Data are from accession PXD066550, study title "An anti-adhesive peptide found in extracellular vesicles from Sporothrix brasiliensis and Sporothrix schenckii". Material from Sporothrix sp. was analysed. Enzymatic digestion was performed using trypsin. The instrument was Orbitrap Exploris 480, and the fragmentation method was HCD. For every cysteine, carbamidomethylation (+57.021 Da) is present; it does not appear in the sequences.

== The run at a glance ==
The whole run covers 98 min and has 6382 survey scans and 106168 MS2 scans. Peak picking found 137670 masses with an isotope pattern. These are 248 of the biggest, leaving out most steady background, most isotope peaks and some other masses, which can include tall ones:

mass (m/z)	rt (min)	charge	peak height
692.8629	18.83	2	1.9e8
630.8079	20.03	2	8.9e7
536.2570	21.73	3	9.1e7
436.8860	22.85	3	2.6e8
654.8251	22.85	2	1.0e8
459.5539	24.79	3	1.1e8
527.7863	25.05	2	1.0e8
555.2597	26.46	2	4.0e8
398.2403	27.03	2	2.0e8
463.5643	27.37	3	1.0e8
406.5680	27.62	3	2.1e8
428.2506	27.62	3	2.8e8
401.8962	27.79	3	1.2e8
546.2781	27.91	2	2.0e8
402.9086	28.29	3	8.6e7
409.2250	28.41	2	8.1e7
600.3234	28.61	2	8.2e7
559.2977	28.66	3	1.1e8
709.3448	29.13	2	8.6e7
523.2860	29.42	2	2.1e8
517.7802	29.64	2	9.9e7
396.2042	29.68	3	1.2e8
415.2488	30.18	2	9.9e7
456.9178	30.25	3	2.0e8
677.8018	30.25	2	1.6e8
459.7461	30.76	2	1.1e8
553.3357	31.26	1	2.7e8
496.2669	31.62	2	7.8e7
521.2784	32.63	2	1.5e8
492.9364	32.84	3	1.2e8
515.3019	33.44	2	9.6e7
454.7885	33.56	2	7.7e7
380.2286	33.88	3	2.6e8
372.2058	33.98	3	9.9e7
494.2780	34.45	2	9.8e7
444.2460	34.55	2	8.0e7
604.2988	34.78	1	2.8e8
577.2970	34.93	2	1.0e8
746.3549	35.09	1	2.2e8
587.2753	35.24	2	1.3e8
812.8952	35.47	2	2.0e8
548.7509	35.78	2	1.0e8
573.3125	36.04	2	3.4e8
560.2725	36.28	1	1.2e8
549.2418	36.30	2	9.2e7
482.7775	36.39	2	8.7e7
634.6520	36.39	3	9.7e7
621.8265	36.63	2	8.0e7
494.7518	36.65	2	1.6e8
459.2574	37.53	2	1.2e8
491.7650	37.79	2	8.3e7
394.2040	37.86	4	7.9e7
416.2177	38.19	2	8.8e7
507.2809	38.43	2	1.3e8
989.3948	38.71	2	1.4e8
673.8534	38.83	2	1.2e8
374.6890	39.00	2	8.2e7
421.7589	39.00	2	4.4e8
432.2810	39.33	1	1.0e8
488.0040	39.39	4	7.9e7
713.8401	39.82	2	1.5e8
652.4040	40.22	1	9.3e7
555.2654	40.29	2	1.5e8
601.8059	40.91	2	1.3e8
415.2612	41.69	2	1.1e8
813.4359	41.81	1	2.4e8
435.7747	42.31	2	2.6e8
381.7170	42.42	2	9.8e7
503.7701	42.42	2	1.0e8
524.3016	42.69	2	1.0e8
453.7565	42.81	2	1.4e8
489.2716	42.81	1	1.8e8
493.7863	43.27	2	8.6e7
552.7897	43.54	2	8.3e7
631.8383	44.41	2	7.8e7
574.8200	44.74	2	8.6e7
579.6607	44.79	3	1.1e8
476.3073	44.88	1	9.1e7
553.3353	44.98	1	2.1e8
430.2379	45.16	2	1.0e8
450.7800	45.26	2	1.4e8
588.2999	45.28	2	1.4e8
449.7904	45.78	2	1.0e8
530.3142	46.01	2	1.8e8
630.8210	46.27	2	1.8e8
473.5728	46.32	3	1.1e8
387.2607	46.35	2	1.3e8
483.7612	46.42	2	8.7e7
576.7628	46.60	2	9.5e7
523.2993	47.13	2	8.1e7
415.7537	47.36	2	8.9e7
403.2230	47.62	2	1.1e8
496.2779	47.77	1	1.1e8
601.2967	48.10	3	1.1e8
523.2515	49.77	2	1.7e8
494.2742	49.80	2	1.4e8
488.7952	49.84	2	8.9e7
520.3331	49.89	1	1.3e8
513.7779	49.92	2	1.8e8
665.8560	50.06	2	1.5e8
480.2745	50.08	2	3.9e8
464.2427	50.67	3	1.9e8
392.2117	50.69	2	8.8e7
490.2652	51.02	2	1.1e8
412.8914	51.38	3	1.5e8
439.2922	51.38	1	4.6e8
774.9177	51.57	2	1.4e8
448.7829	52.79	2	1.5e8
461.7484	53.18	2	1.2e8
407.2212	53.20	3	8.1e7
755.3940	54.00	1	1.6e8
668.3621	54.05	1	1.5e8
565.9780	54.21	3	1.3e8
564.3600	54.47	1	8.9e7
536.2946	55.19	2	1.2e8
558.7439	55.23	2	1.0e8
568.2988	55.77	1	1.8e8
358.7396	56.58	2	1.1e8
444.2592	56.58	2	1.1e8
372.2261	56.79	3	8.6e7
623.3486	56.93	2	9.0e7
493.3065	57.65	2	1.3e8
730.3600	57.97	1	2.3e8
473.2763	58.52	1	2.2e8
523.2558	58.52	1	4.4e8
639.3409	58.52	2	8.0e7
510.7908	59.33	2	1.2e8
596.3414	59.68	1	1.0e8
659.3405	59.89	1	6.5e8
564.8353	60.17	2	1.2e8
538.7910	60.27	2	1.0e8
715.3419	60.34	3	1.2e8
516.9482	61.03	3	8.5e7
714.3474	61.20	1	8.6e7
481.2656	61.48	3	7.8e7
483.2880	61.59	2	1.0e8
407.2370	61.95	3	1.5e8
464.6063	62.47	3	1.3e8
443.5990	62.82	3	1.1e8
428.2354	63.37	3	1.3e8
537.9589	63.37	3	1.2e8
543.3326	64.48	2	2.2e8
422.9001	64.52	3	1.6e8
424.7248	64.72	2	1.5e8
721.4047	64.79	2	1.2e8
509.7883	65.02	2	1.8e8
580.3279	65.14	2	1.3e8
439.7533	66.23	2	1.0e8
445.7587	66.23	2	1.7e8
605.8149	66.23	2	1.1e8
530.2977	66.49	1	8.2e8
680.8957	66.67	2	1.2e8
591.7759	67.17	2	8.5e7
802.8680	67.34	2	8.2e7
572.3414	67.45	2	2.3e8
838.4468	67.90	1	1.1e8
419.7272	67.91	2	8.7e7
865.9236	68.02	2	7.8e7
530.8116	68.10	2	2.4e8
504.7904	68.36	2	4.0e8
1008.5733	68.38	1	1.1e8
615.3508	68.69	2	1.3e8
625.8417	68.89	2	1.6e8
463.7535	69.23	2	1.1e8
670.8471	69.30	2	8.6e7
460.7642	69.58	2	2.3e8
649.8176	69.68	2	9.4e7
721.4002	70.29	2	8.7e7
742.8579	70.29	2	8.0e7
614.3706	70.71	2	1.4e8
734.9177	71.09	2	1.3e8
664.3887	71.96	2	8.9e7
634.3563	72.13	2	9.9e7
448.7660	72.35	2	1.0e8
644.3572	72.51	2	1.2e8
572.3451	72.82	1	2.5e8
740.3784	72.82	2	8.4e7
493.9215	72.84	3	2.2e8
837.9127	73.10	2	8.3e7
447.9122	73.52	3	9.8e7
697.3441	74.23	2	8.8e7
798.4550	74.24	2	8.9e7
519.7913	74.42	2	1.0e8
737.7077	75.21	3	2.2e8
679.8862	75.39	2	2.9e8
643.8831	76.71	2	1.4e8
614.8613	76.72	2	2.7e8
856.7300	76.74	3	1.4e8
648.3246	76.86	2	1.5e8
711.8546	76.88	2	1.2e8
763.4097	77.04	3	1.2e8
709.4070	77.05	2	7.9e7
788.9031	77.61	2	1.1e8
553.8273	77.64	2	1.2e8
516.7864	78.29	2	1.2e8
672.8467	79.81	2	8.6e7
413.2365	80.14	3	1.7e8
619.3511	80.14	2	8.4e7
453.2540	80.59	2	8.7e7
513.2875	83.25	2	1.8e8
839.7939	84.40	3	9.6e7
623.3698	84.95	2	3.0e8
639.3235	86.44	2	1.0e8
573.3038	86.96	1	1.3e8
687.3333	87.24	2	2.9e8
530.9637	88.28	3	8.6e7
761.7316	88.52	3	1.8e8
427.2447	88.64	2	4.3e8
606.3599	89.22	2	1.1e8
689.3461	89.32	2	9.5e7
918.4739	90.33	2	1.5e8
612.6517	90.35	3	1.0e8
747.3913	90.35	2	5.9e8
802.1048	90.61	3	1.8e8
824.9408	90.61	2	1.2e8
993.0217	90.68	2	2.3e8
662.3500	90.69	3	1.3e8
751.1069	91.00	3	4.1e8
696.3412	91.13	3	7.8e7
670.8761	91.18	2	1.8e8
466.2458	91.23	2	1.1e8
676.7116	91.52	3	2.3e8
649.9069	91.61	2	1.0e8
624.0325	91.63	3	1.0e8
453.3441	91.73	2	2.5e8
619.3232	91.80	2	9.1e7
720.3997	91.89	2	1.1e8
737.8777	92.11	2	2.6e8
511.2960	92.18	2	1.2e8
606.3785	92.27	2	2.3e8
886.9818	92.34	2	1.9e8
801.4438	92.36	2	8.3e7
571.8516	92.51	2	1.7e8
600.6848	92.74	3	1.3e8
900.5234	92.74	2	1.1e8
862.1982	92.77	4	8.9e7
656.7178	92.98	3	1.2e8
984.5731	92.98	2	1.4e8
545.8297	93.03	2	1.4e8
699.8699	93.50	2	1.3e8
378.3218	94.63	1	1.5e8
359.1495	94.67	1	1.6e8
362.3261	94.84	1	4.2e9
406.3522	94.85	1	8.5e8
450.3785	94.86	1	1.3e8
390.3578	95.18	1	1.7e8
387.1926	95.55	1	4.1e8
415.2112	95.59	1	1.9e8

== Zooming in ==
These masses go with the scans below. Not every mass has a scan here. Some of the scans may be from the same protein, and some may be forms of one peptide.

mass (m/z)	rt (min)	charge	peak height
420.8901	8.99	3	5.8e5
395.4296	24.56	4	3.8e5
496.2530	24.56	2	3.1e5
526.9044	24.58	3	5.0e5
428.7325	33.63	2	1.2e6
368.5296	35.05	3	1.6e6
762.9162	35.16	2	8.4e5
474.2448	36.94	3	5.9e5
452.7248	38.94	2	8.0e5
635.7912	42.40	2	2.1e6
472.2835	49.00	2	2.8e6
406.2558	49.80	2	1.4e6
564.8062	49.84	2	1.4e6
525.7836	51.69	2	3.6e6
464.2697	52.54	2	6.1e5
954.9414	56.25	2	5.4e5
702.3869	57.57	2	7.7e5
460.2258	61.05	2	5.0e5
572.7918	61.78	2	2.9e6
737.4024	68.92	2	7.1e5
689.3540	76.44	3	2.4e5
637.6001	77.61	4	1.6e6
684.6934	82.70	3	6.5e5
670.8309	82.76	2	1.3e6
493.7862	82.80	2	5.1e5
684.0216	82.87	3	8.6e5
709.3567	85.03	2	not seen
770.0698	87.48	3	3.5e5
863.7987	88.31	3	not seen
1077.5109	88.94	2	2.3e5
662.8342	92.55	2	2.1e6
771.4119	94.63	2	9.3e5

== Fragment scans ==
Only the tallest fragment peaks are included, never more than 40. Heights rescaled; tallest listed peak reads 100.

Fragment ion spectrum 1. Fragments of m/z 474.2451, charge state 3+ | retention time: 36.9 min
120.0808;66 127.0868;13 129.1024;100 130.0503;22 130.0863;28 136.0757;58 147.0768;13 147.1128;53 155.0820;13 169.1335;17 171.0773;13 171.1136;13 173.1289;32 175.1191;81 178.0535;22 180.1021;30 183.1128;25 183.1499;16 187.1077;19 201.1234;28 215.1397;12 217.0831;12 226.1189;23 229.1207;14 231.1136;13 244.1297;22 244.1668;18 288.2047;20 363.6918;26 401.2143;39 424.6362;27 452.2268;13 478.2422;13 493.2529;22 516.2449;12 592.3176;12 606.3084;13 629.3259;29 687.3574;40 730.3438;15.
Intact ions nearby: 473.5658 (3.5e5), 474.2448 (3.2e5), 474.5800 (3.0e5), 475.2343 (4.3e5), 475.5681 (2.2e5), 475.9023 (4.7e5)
Explained peaks: 175.1191 is y1; 401.2143 is y3; 516.2449 is y4; 730.3438 is y6; 493.2529 is b5; 592.3176 is b6
Candidate sequences:
* HAVQGVVDVDPER | high
From: Sorting nexin, cytoplasm-to-vacuole targeting pathway/endosomal sorting (ATG20, A0ABP0CFT2, Sporothrix eucalyptigena)

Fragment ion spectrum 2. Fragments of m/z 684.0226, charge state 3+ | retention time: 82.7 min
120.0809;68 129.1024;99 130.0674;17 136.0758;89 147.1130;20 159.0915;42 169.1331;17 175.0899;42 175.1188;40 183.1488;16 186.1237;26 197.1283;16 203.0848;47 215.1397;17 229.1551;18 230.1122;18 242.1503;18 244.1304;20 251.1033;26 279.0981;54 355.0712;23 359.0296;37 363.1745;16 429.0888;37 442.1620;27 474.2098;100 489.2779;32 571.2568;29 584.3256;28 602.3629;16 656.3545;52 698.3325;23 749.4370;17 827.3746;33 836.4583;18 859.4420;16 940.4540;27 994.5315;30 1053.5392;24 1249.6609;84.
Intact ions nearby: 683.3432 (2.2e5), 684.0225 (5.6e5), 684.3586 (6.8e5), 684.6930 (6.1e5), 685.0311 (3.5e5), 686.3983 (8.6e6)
Explained peaks: 175.1188 is y1; 698.3325 is y5; 827.3746 is y6; 940.4540 is y7; 1053.5392 is y8; 1249.6609 is y10; 203.0848 is b2; 175.0899 is a2; 136.0758 is imm Y
Candidate sequences:
* MALQDGGKPVLLECLSYR | fairly high
From: 2-oxoisovalerate dehydrogenase subunit alpha (SEUCBS140593_009697, A0ABP0CX04, Sporothrix eucalyptigena)

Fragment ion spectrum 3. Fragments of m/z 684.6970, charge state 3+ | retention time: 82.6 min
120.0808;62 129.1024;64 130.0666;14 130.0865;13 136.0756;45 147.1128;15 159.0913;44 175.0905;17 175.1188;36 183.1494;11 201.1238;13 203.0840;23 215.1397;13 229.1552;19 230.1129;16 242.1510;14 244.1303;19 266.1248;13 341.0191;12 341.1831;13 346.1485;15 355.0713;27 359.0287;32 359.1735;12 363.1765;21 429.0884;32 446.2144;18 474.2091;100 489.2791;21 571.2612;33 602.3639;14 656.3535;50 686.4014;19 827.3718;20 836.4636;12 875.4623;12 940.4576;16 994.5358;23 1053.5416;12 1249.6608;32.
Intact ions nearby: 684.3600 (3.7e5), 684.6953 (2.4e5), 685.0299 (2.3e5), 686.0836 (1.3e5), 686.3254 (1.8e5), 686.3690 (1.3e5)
Explained peaks: 175.1188 is y1; 827.3718 is y6; 940.4576 is y7; 1053.5416 is y8; 1249.6608 is y10; 203.0840 is b2; 175.0905 is a2; 136.0756 is imm Y
Candidate sequences:
* MALQDGGKPVLLECLSYR at M+2 | medium
From: 2-oxoisovalerate dehydrogenase subunit alpha (SEUCBS140593_009697, A0ABP0CX04, Sporothrix eucalyptigena), if the peptide is right

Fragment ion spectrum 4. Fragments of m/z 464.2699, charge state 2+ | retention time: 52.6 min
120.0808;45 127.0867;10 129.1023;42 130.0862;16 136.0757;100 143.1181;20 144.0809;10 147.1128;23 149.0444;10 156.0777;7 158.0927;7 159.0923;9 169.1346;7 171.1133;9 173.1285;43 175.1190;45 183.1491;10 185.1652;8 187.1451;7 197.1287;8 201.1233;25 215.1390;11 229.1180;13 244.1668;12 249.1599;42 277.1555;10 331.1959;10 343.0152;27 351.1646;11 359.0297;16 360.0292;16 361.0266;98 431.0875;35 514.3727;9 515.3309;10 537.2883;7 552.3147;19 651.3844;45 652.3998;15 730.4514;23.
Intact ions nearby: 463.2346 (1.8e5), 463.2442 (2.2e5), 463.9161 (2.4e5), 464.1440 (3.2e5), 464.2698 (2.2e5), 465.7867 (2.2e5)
Explained peaks: 175.1190 is y1; 552.3147 is y4; 651.3844 is y5; 277.1555 is b2; 158.0927 is y1-NH3; 249.1599 is a2; 136.0757 is imm Y
Candidate sequences:
* YIVYTIR | fairly high
From: Sorting nexin, cytoplasm-to-vacuole targeting pathway/endosomal sorting (ATG20, A0ABP0CFT2, Sporothrix eucalyptigena)

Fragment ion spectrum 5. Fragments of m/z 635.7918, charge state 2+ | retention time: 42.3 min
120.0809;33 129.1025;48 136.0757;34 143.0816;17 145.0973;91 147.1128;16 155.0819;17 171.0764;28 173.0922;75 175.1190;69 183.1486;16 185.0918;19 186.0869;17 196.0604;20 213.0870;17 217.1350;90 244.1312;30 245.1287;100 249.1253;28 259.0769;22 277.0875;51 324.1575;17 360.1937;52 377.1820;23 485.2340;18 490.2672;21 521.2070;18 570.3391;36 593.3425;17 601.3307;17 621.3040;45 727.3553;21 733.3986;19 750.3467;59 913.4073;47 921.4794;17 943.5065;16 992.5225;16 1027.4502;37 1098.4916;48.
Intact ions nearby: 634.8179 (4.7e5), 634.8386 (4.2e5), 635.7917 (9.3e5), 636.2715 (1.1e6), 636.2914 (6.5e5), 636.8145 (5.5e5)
Explained peaks: 175.1190 is y1; 377.1820 is y3; 490.2672 is y4; 621.3040 is y5; 750.3467 is y6; 913.4073 is y7; 1027.4502 is y8; 1098.4916 is y9; 173.0922 is b2; 244.1312 is b3; 155.0819 is b2-H2O; 145.0973 is a2; 143.0816 is AA internal; 186.0869 is AN internal; 136.0757 is imm Y
Candidate sequences:
* TAANYEMISDR | high
From: Signal recognition particle subunit SRP68 (SRP68, A0ABP0DGN5, Sporothrix epigloea)

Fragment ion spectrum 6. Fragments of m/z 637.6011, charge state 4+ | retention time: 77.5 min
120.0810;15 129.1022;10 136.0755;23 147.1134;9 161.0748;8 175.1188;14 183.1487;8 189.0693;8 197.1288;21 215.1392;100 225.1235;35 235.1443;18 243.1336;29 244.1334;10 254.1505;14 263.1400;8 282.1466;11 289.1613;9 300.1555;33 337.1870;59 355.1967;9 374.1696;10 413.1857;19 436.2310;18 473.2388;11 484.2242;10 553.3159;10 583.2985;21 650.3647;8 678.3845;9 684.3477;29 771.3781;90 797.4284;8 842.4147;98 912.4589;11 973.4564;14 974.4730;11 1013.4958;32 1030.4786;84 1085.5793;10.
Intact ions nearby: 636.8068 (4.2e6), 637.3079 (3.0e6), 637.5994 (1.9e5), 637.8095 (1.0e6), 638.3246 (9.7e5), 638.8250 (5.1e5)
Explained peaks: no assignments
Candidate sequences: none found

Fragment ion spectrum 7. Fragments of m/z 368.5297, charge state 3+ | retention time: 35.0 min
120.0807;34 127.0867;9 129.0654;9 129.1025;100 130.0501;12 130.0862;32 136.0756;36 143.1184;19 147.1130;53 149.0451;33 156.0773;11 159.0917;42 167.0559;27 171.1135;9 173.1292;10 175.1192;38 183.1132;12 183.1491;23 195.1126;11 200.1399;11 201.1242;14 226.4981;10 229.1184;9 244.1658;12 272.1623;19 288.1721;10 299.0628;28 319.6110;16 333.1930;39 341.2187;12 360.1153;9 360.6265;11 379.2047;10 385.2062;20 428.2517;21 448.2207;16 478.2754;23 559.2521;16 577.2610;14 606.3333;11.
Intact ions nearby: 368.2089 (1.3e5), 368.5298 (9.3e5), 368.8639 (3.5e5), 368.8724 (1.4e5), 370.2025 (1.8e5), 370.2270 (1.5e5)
Explained peaks: 147.1130 is y1; 333.1930 is y2; 448.2207 is y3; 577.2610 is y4; 200.1399 is b2; 428.2517 is b4; 129.1025 is y1-H2O; 130.0862 is y1-NH3; 559.2521 is y4-H2O; 183.1132 is b2-NH3; 159.0917 is imm W
Candidate sequences:
* AKVEVEDWK | high
From: 2-oxoisovalerate dehydrogenase subunit alpha (SEUCBS140593_009697, A0ABP0CX04, Sporothrix eucalyptigena)

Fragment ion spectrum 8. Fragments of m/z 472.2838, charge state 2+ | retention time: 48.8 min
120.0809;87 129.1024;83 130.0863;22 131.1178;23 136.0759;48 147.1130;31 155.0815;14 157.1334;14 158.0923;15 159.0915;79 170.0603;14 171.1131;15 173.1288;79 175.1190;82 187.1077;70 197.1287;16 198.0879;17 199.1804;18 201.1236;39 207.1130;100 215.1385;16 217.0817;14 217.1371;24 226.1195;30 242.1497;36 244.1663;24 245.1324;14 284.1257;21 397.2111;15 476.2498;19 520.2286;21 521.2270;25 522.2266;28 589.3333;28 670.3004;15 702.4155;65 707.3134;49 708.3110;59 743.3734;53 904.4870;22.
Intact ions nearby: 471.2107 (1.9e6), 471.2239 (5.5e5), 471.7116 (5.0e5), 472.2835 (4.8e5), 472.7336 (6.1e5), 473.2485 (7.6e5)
Explained peaks: 175.1190 is y1; 476.2498 is y4; 589.3333 is y5; 702.4155 is y6; 242.1497 is b2; 158.0923 is y1-NH3
Candidate sequences:
* LQLLTAER | high
From: Signal recognition particle subunit SRP68 (SRP68, A0ABP0DGN5, Sporothrix epigloea)

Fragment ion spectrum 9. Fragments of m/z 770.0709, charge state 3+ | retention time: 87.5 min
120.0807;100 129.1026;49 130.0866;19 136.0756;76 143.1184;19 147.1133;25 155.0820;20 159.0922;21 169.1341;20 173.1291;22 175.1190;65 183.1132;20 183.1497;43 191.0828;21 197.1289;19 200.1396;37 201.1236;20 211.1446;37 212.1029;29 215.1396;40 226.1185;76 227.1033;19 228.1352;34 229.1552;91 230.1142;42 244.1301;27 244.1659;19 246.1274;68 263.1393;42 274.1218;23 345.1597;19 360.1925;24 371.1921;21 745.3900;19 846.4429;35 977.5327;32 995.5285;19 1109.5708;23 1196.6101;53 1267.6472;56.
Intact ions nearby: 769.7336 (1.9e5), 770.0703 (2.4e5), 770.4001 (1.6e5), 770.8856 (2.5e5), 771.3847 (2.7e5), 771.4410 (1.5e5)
Explained peaks: 147.1133 is y1; 246.1274 is y5 2+; 977.5327 is y9; 371.1921 is b3; 129.1026 is y1-H2O; 130.0866 is y1-NH3; 215.1396 is a2; 136.0756 is imm Y
Candidate sequences:
* IEQLLYENPETPIYITDAGK at M+1 | very low
From: Sorting nexin, cytoplasm-to-vacuole targeting pathway/endosomal sorting (ATG20, A0ABP0CFT2, Sporothrix eucalyptigena), if the peptide is right

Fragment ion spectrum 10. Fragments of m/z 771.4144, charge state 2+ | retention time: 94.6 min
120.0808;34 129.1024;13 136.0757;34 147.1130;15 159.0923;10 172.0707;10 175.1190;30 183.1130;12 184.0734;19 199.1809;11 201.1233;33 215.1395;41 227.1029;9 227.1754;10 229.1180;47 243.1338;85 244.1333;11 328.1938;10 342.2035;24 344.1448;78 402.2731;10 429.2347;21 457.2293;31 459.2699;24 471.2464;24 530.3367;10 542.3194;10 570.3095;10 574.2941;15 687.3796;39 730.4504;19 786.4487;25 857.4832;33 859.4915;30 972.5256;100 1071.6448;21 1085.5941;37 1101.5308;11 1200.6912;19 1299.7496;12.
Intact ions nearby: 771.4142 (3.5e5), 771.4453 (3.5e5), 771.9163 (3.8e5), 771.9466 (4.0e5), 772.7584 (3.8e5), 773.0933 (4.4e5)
Explained peaks: 175.1190 is y1; 459.2699 is y5; 574.2941 is y6; 687.3796 is y7; 786.4487 is y8; 857.4832 is y9; 1085.5941 is y11; 229.1180 is b2; 344.1448 is b3; 457.2293 is b4; 570.3095 is b5; 201.1233 is a2; 429.2347 is a4; 542.3194 is a5; 199.1809 is LI-CO internal; 227.1754 is LI internal; 342.2035 is DLI internal
Candidate sequences:
* LDDLIDAVLDAAAAR | high
From: Sla2 Src-like adaptor 2 (SLA2, A0ABP0BEH9, Sporothrix eucalyptigena)

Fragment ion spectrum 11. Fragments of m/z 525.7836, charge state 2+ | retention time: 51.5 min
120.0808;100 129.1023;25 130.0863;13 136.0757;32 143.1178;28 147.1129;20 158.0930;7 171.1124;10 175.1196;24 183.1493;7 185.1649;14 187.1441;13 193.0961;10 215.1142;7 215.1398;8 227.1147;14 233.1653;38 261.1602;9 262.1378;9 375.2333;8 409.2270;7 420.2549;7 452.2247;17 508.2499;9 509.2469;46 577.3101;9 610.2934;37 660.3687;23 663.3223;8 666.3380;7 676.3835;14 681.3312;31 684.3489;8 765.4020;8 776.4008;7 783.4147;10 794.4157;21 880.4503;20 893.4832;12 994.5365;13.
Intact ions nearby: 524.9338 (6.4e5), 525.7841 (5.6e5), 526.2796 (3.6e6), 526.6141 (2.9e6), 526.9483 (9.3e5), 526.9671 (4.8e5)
Explained peaks: 175.1196 is y1; 375.2333 is y3; 660.3687 is y6; 880.4503 is y8; 171.1124 is b2; 158.0930 is y1-NH3; 143.1178 is a2; 136.0757 is imm Y
Candidate sequences:
* GLGYGIDTVR | fairly high
From: 2-oxoisovalerate dehydrogenase subunit alpha (SEUCBS140593_009697, A0ABP0CX04, Sporothrix eucalyptigena)
Likely co-fragmented peptide: FLANHTVLATGGYGR [z=3] - 261.1602 is b2; 452.2247 is y4; 509.2469 is y5; 610.2934 is y6; 681.3312 is y7; 684.3489 is b6; 783.4147 is b7; 794.4157 is y8; 893.4832 is y9

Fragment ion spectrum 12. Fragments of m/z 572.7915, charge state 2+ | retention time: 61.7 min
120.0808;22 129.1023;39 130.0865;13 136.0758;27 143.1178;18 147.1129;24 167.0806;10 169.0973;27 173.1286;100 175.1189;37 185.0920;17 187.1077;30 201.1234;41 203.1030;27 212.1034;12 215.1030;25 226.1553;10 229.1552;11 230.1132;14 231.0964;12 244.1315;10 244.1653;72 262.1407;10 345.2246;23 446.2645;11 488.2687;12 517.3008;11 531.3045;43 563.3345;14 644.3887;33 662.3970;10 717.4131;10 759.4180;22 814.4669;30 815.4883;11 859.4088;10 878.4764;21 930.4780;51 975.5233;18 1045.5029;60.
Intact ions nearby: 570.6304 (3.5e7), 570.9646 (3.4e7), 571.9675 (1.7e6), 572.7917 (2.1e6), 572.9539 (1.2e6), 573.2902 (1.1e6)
Explained peaks: 175.1189 is y1; 345.2246 is y3; 531.3045 is y4; 644.3887 is y5; 759.4180 is y6; 930.4780 is y8; 1045.5029 is y9; 215.1030 is b2; 187.1077 is a2; 244.1315 is a3
Candidate sequences:
* VDGNDLWAVR | high
From: 2-oxoisovalerate dehydrogenase subunit alpha (SEUCBS140593_009697, A0ABP0CX04, Sporothrix eucalyptigena)

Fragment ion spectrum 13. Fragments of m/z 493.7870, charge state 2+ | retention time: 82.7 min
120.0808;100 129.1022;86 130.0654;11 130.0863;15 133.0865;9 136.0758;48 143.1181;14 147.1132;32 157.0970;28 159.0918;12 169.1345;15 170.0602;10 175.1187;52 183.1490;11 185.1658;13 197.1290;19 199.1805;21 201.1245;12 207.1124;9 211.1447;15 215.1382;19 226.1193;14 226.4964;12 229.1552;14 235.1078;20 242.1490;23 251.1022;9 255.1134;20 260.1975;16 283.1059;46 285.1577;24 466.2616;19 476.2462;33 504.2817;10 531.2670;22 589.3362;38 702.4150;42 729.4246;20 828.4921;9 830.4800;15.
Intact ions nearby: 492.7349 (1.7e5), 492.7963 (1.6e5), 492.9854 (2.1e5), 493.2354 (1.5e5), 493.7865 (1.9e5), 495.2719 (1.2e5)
Relative to scan 8, this peptide measures about 43.01 Da heavier. Shared peaks include scan 8's y1, y4, y5 and y6. Shifted by that mass: scan 8's b2 to 285.1577.
Explained peaks: 175.1187 is y1; 476.2462 is y4; 589.3362 is y5; 702.4150 is y6; 830.4800 is y7; 157.0970 is b1; 285.1577 is b2; 129.1022 is a1
Candidate sequences:
* (carb)-LQLLTAER | fairly high
From: Signal recognition particle subunit SRP68 (SRP68, A0ABP0DGN5, Sporothrix epigloea)

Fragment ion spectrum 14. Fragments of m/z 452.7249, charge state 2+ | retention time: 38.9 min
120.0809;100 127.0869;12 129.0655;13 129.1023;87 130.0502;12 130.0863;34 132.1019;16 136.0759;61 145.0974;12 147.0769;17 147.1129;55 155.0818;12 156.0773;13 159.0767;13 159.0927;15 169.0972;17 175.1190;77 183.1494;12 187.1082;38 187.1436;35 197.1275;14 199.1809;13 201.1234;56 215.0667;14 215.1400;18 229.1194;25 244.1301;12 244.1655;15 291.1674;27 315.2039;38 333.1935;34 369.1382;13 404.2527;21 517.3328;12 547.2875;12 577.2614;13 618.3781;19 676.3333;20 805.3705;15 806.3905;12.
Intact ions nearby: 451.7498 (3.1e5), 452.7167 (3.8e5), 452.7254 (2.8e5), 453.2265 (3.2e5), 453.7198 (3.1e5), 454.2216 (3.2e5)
Relative to scan 7, this peptide measures about 199.13 Da lighter. The peaks in common include scan 7's y1, y2 and y4. Shifted by that mass: scan 7's b4 to 229.1194 (b2 here).
Explained peaks: 147.1129 is y1; 333.1935 is y2; 577.2614 is y4; 676.3333 is y5; 805.3705 is y6; 229.1194 is b2; 129.1023 is y1-H2O; 130.0863 is y1-NH3; 201.1234 is a2; 159.0927 is imm W
Candidate sequences:
* VEVEDWK | high
From: 2-oxoisovalerate dehydrogenase subunit alpha (SEUCBS140593_009697, A0ABP0CX04, Sporothrix eucalyptigena)

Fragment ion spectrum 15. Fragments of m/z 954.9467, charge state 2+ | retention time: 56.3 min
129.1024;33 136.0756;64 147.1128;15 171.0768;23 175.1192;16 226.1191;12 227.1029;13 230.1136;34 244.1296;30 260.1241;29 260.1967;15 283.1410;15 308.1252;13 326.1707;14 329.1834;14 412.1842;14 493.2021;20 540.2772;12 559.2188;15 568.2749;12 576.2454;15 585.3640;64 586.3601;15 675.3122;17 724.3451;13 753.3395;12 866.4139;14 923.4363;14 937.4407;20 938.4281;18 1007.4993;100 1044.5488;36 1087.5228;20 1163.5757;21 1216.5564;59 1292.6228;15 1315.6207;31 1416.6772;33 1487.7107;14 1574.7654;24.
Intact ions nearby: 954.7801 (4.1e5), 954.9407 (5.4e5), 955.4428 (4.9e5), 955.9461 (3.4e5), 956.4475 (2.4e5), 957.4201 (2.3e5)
Explained peaks: no assignments
Candidate sequences: unknown

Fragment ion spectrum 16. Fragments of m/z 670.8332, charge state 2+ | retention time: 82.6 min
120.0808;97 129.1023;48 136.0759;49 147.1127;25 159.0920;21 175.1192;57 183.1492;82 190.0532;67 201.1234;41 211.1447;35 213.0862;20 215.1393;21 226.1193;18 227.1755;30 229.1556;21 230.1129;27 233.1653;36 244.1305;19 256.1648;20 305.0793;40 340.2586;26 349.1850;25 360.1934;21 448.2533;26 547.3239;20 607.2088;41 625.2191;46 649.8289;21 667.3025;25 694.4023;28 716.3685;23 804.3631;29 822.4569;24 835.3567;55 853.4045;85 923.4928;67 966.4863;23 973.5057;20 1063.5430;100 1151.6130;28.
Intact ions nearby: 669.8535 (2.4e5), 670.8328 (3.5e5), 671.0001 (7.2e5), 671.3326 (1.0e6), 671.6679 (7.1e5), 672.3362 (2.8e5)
Explained peaks: 175.1192 is y1; 349.1850 is y3; 448.2533 is y4; 547.3239 is y5; 822.4569 is y7; 923.4928 is y8; 1151.6130 is y10; 190.0532 is b1; 305.0793 is b2; 120.0808 is imm F
Candidate sequences:
* (ac)-M(ox)DITQFVVSSR | high
From: Signal recognition particle subunit SRP68 (SRP68, A0ABP0DGN5, Sporothrix epigloea)

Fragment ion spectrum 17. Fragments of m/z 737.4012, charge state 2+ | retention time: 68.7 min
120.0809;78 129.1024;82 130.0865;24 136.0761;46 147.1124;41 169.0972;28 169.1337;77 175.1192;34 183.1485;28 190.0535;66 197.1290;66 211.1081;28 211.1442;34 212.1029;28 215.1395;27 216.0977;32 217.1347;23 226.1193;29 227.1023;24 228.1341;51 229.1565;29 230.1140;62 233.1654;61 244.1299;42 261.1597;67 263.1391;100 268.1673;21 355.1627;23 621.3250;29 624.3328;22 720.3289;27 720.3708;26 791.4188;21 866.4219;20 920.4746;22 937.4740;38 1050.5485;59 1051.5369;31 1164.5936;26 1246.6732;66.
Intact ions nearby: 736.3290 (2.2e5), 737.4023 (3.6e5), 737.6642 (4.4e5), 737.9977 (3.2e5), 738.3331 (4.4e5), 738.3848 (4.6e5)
Explained peaks: 147.1124 is y1; 866.4219 is y7; 937.4740 is y8; 1050.5485 is y9; 1246.6732 is y11; 228.1341 is b2; 129.1024 is y1-H2O; 130.0865 is y1-NH3; 211.1081 is b2-NH3; 120.0809 is imm F
Candidate sequences:
* VQPVLADEVQTFK | fairly high
From: Sla2 Src-like adaptor 2 (SLA2, A0ABP0BEH9, Sporothrix eucalyptigena)

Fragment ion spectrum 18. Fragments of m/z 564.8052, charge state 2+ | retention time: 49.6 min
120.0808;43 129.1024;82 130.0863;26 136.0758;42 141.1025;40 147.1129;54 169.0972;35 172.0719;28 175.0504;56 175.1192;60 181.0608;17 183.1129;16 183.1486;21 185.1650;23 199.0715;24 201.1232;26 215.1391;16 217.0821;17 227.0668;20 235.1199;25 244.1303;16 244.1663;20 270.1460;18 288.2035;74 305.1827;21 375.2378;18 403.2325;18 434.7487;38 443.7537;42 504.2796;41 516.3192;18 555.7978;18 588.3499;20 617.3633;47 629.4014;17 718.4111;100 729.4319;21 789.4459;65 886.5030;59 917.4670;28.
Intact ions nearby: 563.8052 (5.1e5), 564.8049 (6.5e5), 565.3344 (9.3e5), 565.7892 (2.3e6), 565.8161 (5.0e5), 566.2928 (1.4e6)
Explained peaks: 175.1192 is y1; 288.2035 is y2; 403.2325 is y3; 516.3192 is y4; 629.4014 is y5; 434.7487 is y7-NH3 2+; 227.0668 is b2-NH3; 555.7978 is precursor-H2O 2+
Candidate sequences:
* QDQQIIDLR | high
From: Sorting nexin, cytoplasm-to-vacuole targeting pathway/endosomal sorting (ATG20, A0ABP0CFT2, Sporothrix eucalyptigena)
Likely co-fragmented peptide: EDPATLESLR [z=2] - 375.2378 is y3; 504.2796 is y4; 617.3633 is y5; 718.4111 is y6; 789.4459 is y7; 886.5030 is y8

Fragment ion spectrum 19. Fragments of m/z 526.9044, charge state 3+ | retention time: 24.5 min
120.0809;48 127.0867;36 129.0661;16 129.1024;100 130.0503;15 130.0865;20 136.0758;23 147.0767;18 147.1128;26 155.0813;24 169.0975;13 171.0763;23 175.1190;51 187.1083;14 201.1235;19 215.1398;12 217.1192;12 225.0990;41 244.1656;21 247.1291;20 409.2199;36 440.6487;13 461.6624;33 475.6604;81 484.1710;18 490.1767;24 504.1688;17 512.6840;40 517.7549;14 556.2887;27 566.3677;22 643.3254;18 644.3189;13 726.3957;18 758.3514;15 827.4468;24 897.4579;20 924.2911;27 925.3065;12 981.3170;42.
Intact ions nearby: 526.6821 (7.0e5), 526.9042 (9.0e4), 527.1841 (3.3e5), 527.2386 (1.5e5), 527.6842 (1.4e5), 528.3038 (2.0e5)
Explained peaks: 175.1190 is y1; 409.2199 is y3; 556.2887 is y4; 643.3254 is y5; 758.3514 is y6; 129.1024 is a2; 120.0809 is imm F; 136.0758 is imm Y
Candidate sequences:
* VGHHSTSDDSFAYR | fairly high
From: 2-oxoisovalerate dehydrogenase subunit alpha (SEUCBS140593_009697, A0ABP0CX04, Sporothrix eucalyptigena)

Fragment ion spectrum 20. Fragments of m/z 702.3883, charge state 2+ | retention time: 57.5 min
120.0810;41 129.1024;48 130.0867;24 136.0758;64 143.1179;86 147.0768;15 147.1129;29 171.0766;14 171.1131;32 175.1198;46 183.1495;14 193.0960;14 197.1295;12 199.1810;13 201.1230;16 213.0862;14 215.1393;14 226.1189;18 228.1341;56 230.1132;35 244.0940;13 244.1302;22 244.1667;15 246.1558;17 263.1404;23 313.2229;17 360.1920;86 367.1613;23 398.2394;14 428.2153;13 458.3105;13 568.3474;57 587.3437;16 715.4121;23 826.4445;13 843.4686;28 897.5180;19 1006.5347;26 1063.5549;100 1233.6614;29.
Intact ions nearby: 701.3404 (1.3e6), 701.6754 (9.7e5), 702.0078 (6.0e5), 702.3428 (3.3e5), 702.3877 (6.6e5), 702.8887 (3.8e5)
Explained peaks: 175.1198 is y1; 246.1558 is y2; 458.3105 is y4; 715.4121 is y6; 843.4686 is y7; 1006.5347 is y8; 1063.5549 is y9; 1233.6614 is y11; 171.1131 is b2; 228.1341 is b3; 398.2394 is b5; 826.4445 is y7-NH3; 143.1179 is a2; 136.0758 is imm Y
Candidate sequences:
* AVGIGYQQEVLAR | high
From: 3-phytase (SEUCBS140593_006454, A0ABP0C4Y1, Sporothrix eucalyptigena)

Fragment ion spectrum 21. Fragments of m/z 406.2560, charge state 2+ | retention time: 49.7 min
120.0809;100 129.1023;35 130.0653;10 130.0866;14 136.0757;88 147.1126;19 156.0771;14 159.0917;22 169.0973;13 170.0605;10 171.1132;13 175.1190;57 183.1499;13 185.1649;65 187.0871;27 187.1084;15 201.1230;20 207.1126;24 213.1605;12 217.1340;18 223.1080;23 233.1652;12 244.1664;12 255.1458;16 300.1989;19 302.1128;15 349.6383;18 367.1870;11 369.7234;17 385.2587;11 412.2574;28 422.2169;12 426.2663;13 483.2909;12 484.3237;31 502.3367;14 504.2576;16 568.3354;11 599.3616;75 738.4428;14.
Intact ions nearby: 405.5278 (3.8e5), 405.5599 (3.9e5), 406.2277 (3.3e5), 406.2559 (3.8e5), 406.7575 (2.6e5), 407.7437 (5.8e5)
Explained peaks: 175.1190 is y1; 385.2587 is y3; 484.3237 is y4; 599.3616 is y5; 213.1605 is b2; 255.1458 is y2-NH3; 185.1649 is a2
Candidate sequences:
* LVDVLPR | fairly high
From: Sla2 Src-like adaptor 2 (SLA2, A0ABP0BEH9, Sporothrix eucalyptigena)

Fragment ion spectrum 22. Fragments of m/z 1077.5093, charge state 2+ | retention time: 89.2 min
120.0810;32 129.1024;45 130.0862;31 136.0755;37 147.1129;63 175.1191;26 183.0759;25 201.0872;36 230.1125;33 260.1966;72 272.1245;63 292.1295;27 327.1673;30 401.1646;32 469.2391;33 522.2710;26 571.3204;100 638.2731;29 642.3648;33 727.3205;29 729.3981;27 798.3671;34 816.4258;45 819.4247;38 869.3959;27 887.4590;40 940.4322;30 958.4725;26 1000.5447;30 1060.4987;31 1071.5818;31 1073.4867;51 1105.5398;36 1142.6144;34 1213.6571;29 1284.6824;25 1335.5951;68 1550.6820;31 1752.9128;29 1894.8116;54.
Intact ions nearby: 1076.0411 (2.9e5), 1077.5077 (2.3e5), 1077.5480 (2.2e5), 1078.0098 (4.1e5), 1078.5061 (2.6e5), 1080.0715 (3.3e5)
Explained peaks: 147.1129 is y1; 260.1966 is y2; 819.4247 is y8; 958.4725 is b8; 1073.4867 is b9; 1335.5951 is b11; 1550.6820 is b14; 1894.8116 is b17; 129.1024 is y1-H2O; 130.0862 is y1-NH3; 201.0872 is a2; 120.0810 is imm F
Candidate sequences:
* (ac)-ADRFPSLEDFDSGAQTDIK | fairly high
From: Clathrin light chain (clc1, A0ABP0AYP0, Sporothrix eucalyptigena)

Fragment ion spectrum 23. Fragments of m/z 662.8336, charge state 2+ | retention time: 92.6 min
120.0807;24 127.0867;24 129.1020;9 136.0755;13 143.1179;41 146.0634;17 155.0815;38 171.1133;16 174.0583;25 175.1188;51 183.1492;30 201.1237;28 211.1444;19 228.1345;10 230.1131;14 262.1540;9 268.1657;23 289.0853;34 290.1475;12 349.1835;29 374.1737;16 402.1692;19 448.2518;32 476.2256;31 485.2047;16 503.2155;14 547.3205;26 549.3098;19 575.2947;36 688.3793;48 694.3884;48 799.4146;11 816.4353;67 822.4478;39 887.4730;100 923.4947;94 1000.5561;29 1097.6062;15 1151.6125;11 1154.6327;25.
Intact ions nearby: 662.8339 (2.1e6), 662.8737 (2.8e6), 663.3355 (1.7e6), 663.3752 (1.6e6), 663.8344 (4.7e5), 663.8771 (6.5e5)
Relative to scan 16, the neutral mass is about 16.00 Da lighter. The peaks in common include that scan's y1, y3, y4, y5, y7, y8 and y10. Moved by the same mass: scan 16's b1 to 174.0583, b2 to 289.0853.
Explained peaks: 175.1188 is y1; 262.1540 is y2; 349.1835 is y3; 448.2518 is y4; 547.3205 is y5; 694.3884 is y6; 822.4478 is y7; 923.4947 is y8; 1151.6125 is y10; 174.0583 is b1; 289.0853 is b2; 402.1692 is b3; 503.2155 is b4; 485.2047 is b4-H2O; 146.0634 is a1; 374.1737 is a3; 230.1131 is TQ internal; 120.0807 is imm F
Candidate sequences:
* (ac)-MDITQFVVSSR | high
From: Signal recognition particle subunit SRP68 (SRP68, A0ABP0DGN5, Sporothrix epigloea)
Likely co-fragmented peptide: GLGPLAQLVWDR [z=2] - 171.1133 is b2; 228.1345 is b3; 290.1475 is y2; 476.2256 is y3; 575.2947 is y4; 688.3793 is y5; 816.4353 is y6; 887.4730 is y7; 1000.5561 is y8; 1097.6062 is y9; 1154.6327 is y10

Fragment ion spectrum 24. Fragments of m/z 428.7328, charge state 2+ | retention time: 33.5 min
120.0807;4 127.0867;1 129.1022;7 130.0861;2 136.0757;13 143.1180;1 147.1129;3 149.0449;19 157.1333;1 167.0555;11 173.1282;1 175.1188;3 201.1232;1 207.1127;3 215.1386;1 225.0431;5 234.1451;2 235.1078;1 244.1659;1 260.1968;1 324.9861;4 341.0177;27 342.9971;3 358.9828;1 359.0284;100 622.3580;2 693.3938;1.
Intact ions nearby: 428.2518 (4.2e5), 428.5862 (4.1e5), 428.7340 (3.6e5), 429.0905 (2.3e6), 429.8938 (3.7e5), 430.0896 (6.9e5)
Explained peaks: 147.1129 is y1; 260.1968 is y2; 622.3580 is y5; 693.3938 is y6; 235.1078 is b2; 129.1022 is y1-H2O; 130.0861 is y1-NH3; 207.1127 is a2; 136.0757 is imm Y
Candidate sequences:
* YAAYQLK | fairly high
From: Signal recognition particle subunit SRP68 (SRP68, A0ABP0DGN5, Sporothrix epigloea)

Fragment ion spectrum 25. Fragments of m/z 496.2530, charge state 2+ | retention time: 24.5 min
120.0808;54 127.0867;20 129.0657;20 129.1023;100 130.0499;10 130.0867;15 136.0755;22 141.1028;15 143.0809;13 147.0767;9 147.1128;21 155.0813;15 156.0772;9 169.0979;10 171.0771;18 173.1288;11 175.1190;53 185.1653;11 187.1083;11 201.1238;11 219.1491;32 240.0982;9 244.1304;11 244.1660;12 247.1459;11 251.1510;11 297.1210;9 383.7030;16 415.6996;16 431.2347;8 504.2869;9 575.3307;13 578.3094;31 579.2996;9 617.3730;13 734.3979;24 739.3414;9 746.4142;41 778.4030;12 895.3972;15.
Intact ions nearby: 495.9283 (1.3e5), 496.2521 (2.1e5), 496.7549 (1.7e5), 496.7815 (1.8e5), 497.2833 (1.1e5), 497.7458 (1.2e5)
Explained peaks: 175.1190 is y1; 431.2347 is y3; 578.3094 is y4; 734.3979 is y6; 240.0982 is b2-H2O; 297.1210 is b3-H2O; 120.0808 is imm F
Candidate sequences:
* EQGVFQQR | high
From: 2-oxoisovalerate dehydrogenase subunit alpha (SEUCBS140593_009697, A0ABP0CX04, Sporothrix eucalyptigena)

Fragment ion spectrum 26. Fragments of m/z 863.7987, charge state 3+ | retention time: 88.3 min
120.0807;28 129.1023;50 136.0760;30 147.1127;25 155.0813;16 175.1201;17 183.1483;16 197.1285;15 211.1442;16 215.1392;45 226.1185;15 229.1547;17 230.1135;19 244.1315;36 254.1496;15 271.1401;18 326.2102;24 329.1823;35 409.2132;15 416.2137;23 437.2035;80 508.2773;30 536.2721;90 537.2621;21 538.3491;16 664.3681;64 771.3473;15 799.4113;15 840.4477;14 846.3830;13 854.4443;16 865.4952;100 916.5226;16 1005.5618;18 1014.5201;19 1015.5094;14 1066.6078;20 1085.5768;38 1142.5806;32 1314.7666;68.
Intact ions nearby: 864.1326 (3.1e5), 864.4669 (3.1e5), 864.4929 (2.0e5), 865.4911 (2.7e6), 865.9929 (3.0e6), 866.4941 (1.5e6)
Explained peaks: no assignments
Candidate sequences: no reliable match

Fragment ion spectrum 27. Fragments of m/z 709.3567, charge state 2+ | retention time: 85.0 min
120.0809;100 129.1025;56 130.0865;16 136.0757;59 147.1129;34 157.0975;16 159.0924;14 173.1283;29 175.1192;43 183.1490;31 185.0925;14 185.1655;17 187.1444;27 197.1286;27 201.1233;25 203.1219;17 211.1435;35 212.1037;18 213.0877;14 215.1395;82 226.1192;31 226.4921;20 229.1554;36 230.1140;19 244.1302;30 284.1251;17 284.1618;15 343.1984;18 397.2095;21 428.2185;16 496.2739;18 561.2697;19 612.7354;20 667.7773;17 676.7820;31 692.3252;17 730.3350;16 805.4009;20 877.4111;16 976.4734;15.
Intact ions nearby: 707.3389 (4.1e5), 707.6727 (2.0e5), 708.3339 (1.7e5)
Explained peaks: 147.1129 is y1; 561.2697 is y5; 805.4009 is y7; 129.1025 is y1-H2O; 130.0865 is y1-NH3; 215.1395 is a2
Candidate sequences:
* ELEQLLMGPMEK | low
From: Sorting nexin, cytoplasm-to-vacuole targeting pathway/endosomal sorting (ATG20, A0ABP0CFT2, Sporothrix eucalyptigena), if the peptide is right

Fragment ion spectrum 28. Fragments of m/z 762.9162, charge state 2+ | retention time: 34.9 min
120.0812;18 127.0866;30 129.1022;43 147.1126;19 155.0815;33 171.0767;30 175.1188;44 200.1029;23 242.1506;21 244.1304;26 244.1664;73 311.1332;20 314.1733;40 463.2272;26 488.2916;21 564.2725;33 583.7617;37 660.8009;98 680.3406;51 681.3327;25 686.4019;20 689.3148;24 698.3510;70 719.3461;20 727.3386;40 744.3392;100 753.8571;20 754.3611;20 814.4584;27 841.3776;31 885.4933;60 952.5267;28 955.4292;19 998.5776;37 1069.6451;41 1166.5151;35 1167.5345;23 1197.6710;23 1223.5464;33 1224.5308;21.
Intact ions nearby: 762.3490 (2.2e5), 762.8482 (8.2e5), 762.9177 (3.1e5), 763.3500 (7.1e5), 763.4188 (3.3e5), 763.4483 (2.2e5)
Explained peaks: 175.1188 is y1; 686.4019 is y6; 814.4584 is y7; 885.4933 is y8; 998.5776 is y9; 1197.6710 is y11; 200.1029 is b2; 311.1332 is b3-NH3
Candidate sequences:
* AQQQALAQQQAALR | high
From: Sla2 Src-like adaptor 2 (SLA2, A0ABP0BEH9, Sporothrix eucalyptigena)
Likely co-fragmented peptide: FGPGPNNDYTSGSGR [z=2] - 463.2272 is y5; 564.2725 is y6; 727.3386 is y7; 1224.5308 is y12

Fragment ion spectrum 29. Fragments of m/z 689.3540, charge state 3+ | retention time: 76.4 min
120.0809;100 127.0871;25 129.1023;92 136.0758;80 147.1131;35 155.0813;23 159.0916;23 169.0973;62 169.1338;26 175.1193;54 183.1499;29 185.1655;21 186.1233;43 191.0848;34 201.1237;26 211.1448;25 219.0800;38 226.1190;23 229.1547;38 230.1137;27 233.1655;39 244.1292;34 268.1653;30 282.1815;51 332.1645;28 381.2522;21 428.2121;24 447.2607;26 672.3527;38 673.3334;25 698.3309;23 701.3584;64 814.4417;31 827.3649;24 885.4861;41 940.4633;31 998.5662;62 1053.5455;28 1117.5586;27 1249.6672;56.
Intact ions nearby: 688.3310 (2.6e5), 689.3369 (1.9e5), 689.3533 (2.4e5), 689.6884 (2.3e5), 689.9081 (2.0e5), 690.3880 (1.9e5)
Compared with scan 2, the neutral mass is about 15.99 Da heavier. Shared peaks include scan 2's y1, y5, y6, y7, y8 and y10. Moved by the same mass: scan 2's b2 to 219.0800.
Explained peaks: 175.1193 is y1; 698.3309 is y5; 827.3649 is y6; 940.4633 is y7; 1053.5455 is y8; 1249.6672 is y10; 219.0800 is b2; 332.1645 is b3; 155.0813 is b2-CH4SO; 268.1653 is b3-CH4SO; 191.0848 is a2; 428.2121 is ALQD internal; 136.0758 is imm Y
Candidate sequences:
* M(ox)ALQDGGKPVLLECLSYR | fairly high
From: 2-oxoisovalerate dehydrogenase subunit alpha (SEUCBS140593_009697, A0ABP0CX04, Sporothrix eucalyptigena)

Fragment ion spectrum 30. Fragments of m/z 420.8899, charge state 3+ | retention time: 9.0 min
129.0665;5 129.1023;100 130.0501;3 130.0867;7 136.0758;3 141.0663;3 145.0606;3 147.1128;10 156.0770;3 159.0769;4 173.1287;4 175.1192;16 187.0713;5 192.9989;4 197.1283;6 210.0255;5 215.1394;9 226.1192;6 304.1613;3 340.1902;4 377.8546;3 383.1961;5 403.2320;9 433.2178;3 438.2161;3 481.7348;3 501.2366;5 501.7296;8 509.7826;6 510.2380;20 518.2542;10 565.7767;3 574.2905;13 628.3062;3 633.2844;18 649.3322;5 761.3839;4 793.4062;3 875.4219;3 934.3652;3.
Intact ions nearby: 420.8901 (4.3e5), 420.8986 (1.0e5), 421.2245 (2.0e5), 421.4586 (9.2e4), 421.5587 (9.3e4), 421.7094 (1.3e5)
Explained peaks: 175.1192 is y1; 304.1613 is y2; 403.2320 is y3; 518.2542 is y4; 633.2844 is y5; 761.3839 is y6; 875.4219 is y7; 438.2161 is y7 2+; 481.7348 is y8 2+; 510.2380 is y9 2+; 574.2905 is y10 2+; 383.1961 is y10 3+; 501.2366 is y4-NH3; 501.7296 is y9-NH3 2+; 565.7767 is y10-NH3 2+
Candidate sequences:
* LKGSNKDDVER | high
From: Sla2 Src-like adaptor 2 (SLA2, A0ABP0BEH9, Sporothrix eucalyptigena)

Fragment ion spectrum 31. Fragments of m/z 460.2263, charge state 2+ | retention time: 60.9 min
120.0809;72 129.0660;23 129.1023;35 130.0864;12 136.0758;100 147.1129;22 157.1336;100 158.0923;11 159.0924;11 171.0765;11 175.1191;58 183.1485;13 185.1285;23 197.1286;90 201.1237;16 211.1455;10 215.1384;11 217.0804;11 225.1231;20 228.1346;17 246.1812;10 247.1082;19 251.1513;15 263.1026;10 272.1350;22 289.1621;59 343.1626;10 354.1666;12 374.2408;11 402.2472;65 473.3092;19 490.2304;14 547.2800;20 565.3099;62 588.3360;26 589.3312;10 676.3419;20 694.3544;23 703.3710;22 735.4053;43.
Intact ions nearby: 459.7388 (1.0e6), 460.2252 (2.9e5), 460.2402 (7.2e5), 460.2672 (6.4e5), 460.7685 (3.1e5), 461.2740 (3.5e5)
Explained peaks: 175.1191 is y1; 547.2800 is y3; 703.3710 is y5; 217.0804 is b2; 158.0923 is y1-NH3; 159.0924 is imm W
Candidate sequences:
* TDGVWWR | fairly high
From: Sorting nexin, cytoplasm-to-vacuole targeting pathway/endosomal sorting (ATG20, A0ABP0CFT2, Sporothrix eucalyptigena)

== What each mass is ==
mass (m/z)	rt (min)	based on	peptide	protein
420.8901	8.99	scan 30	LKGSNKDDVER	SLA2
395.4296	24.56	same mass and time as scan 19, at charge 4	VGHHSTSDDSFAYR	2-oxoisovalerate dehydrogenase subunit alpha (A0ABP0CX04)
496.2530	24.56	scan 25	EQGVFQQR	2-oxoisovalerate dehydrogenase subunit alpha (A0ABP0CX04)
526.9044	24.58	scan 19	VGHHSTSDDSFAYR	2-oxoisovalerate dehydrogenase subunit alpha (A0ABP0CX04)
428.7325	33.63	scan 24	YAAYQLK	SRP68
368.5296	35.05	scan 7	AKVEVEDWK	2-oxoisovalerate dehydrogenase subunit alpha (A0ABP0CX04)
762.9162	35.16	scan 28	AQQQALAQQQAALR	SLA2
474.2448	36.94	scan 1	HAVQGVVDVDPER	ATG20
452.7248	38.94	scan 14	VEVEDWK	2-oxoisovalerate dehydrogenase subunit alpha (A0ABP0CX04)
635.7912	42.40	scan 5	TAANYEMISDR	SRP68
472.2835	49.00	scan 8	LQLLTAER	SRP68
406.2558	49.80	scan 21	LVDVLPR	SLA2
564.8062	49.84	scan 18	QDQQIIDLR	ATG20
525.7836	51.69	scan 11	GLGYGIDTVR	2-oxoisovalerate dehydrogenase subunit alpha (A0ABP0CX04)
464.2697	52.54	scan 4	YIVYTIR	ATG20
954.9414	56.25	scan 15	unknown	-
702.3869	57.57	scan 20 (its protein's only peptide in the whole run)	AVGIGYQQEVLAR	3-phytase (A0ABP0C4Y1) (rests on one peptide)
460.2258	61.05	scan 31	TDGVWWR	ATG20
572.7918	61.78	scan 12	VDGNDLWAVR	2-oxoisovalerate dehydrogenase subunit alpha (A0ABP0CX04)
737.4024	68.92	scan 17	VQPVLADEVQTFK	SLA2
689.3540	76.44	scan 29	M(ox)ALQDGGKPVLLECLSYR	2-oxoisovalerate dehydrogenase subunit alpha (A0ABP0CX04)
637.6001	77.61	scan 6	unknown	-
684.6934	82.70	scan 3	MALQDGGKPVLLECLSYR at M+2 (uncertain)	2-oxoisovalerate dehydrogenase subunit alpha (A0ABP0CX04), if the peptide is right
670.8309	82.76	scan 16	(ac)-M(ox)DITQFVVSSR	SRP68
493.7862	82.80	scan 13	(carb)-LQLLTAER	SRP68
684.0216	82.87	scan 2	MALQDGGKPVLLECLSYR	2-oxoisovalerate dehydrogenase subunit alpha (A0ABP0CX04)
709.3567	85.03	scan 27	ELEQLLMGPMEK (only a guess)	ATG20, if the peptide is right
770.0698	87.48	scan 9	IEQLLYENPETPIYITDAGK at M+1 (only a guess)	ATG20, if the peptide is right
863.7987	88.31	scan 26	unknown	-
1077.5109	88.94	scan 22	(ac)-ADRFPSLEDFDSGAQTDIK	clc1
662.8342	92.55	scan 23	(ac)-MDITQFVVSSR	SRP68
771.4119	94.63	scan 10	LDDLIDAVLDAAAAR	SLA2

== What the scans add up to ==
- Scans 1, 4, 18 and 31: 4 peptides of Sorting nexin, cytoplasm-to-vacuole targeting pathway/endosomal sorting (ATG20, A0ABP0CFT2, Sporothrix eucalyptigena). These scans cover residues 116-122, 172-180, 199-205 and 518-530 of its 614 residues. Scans 9 and 27 may belong here too.
- Scans 2, 7, 11, 12, 14, 19, 25 and 29: 7 peptides of 2-oxoisovalerate dehydrogenase subunit alpha (SEUCBS140593_009697, A0ABP0CX04, Sporothrix eucalyptigena). These scans cover residues 46-53, 180-199 and 208-248 of its 345 residues. Scan 3 may belong here too.
- Scans 5, 8, 13, 16, 23 and 24: 4 peptides of Signal recognition particle subunit SRP68 (SRP68, A0ABP0DGN5, Sporothrix epigloea). These scans cover residues 1-11, 69-76, 196-202 and 365-375 of its 657 residues.
- Scans 10, 17, 21, 28 and 30: 5 peptides of Sla2 Src-like adaptor 2 (SLA2, A0ABP0BEH9, Sporothrix eucalyptigena). These scans cover residues 55-67, 326-339, 511-521, 629-643 and 786-792 of its 1036 residues.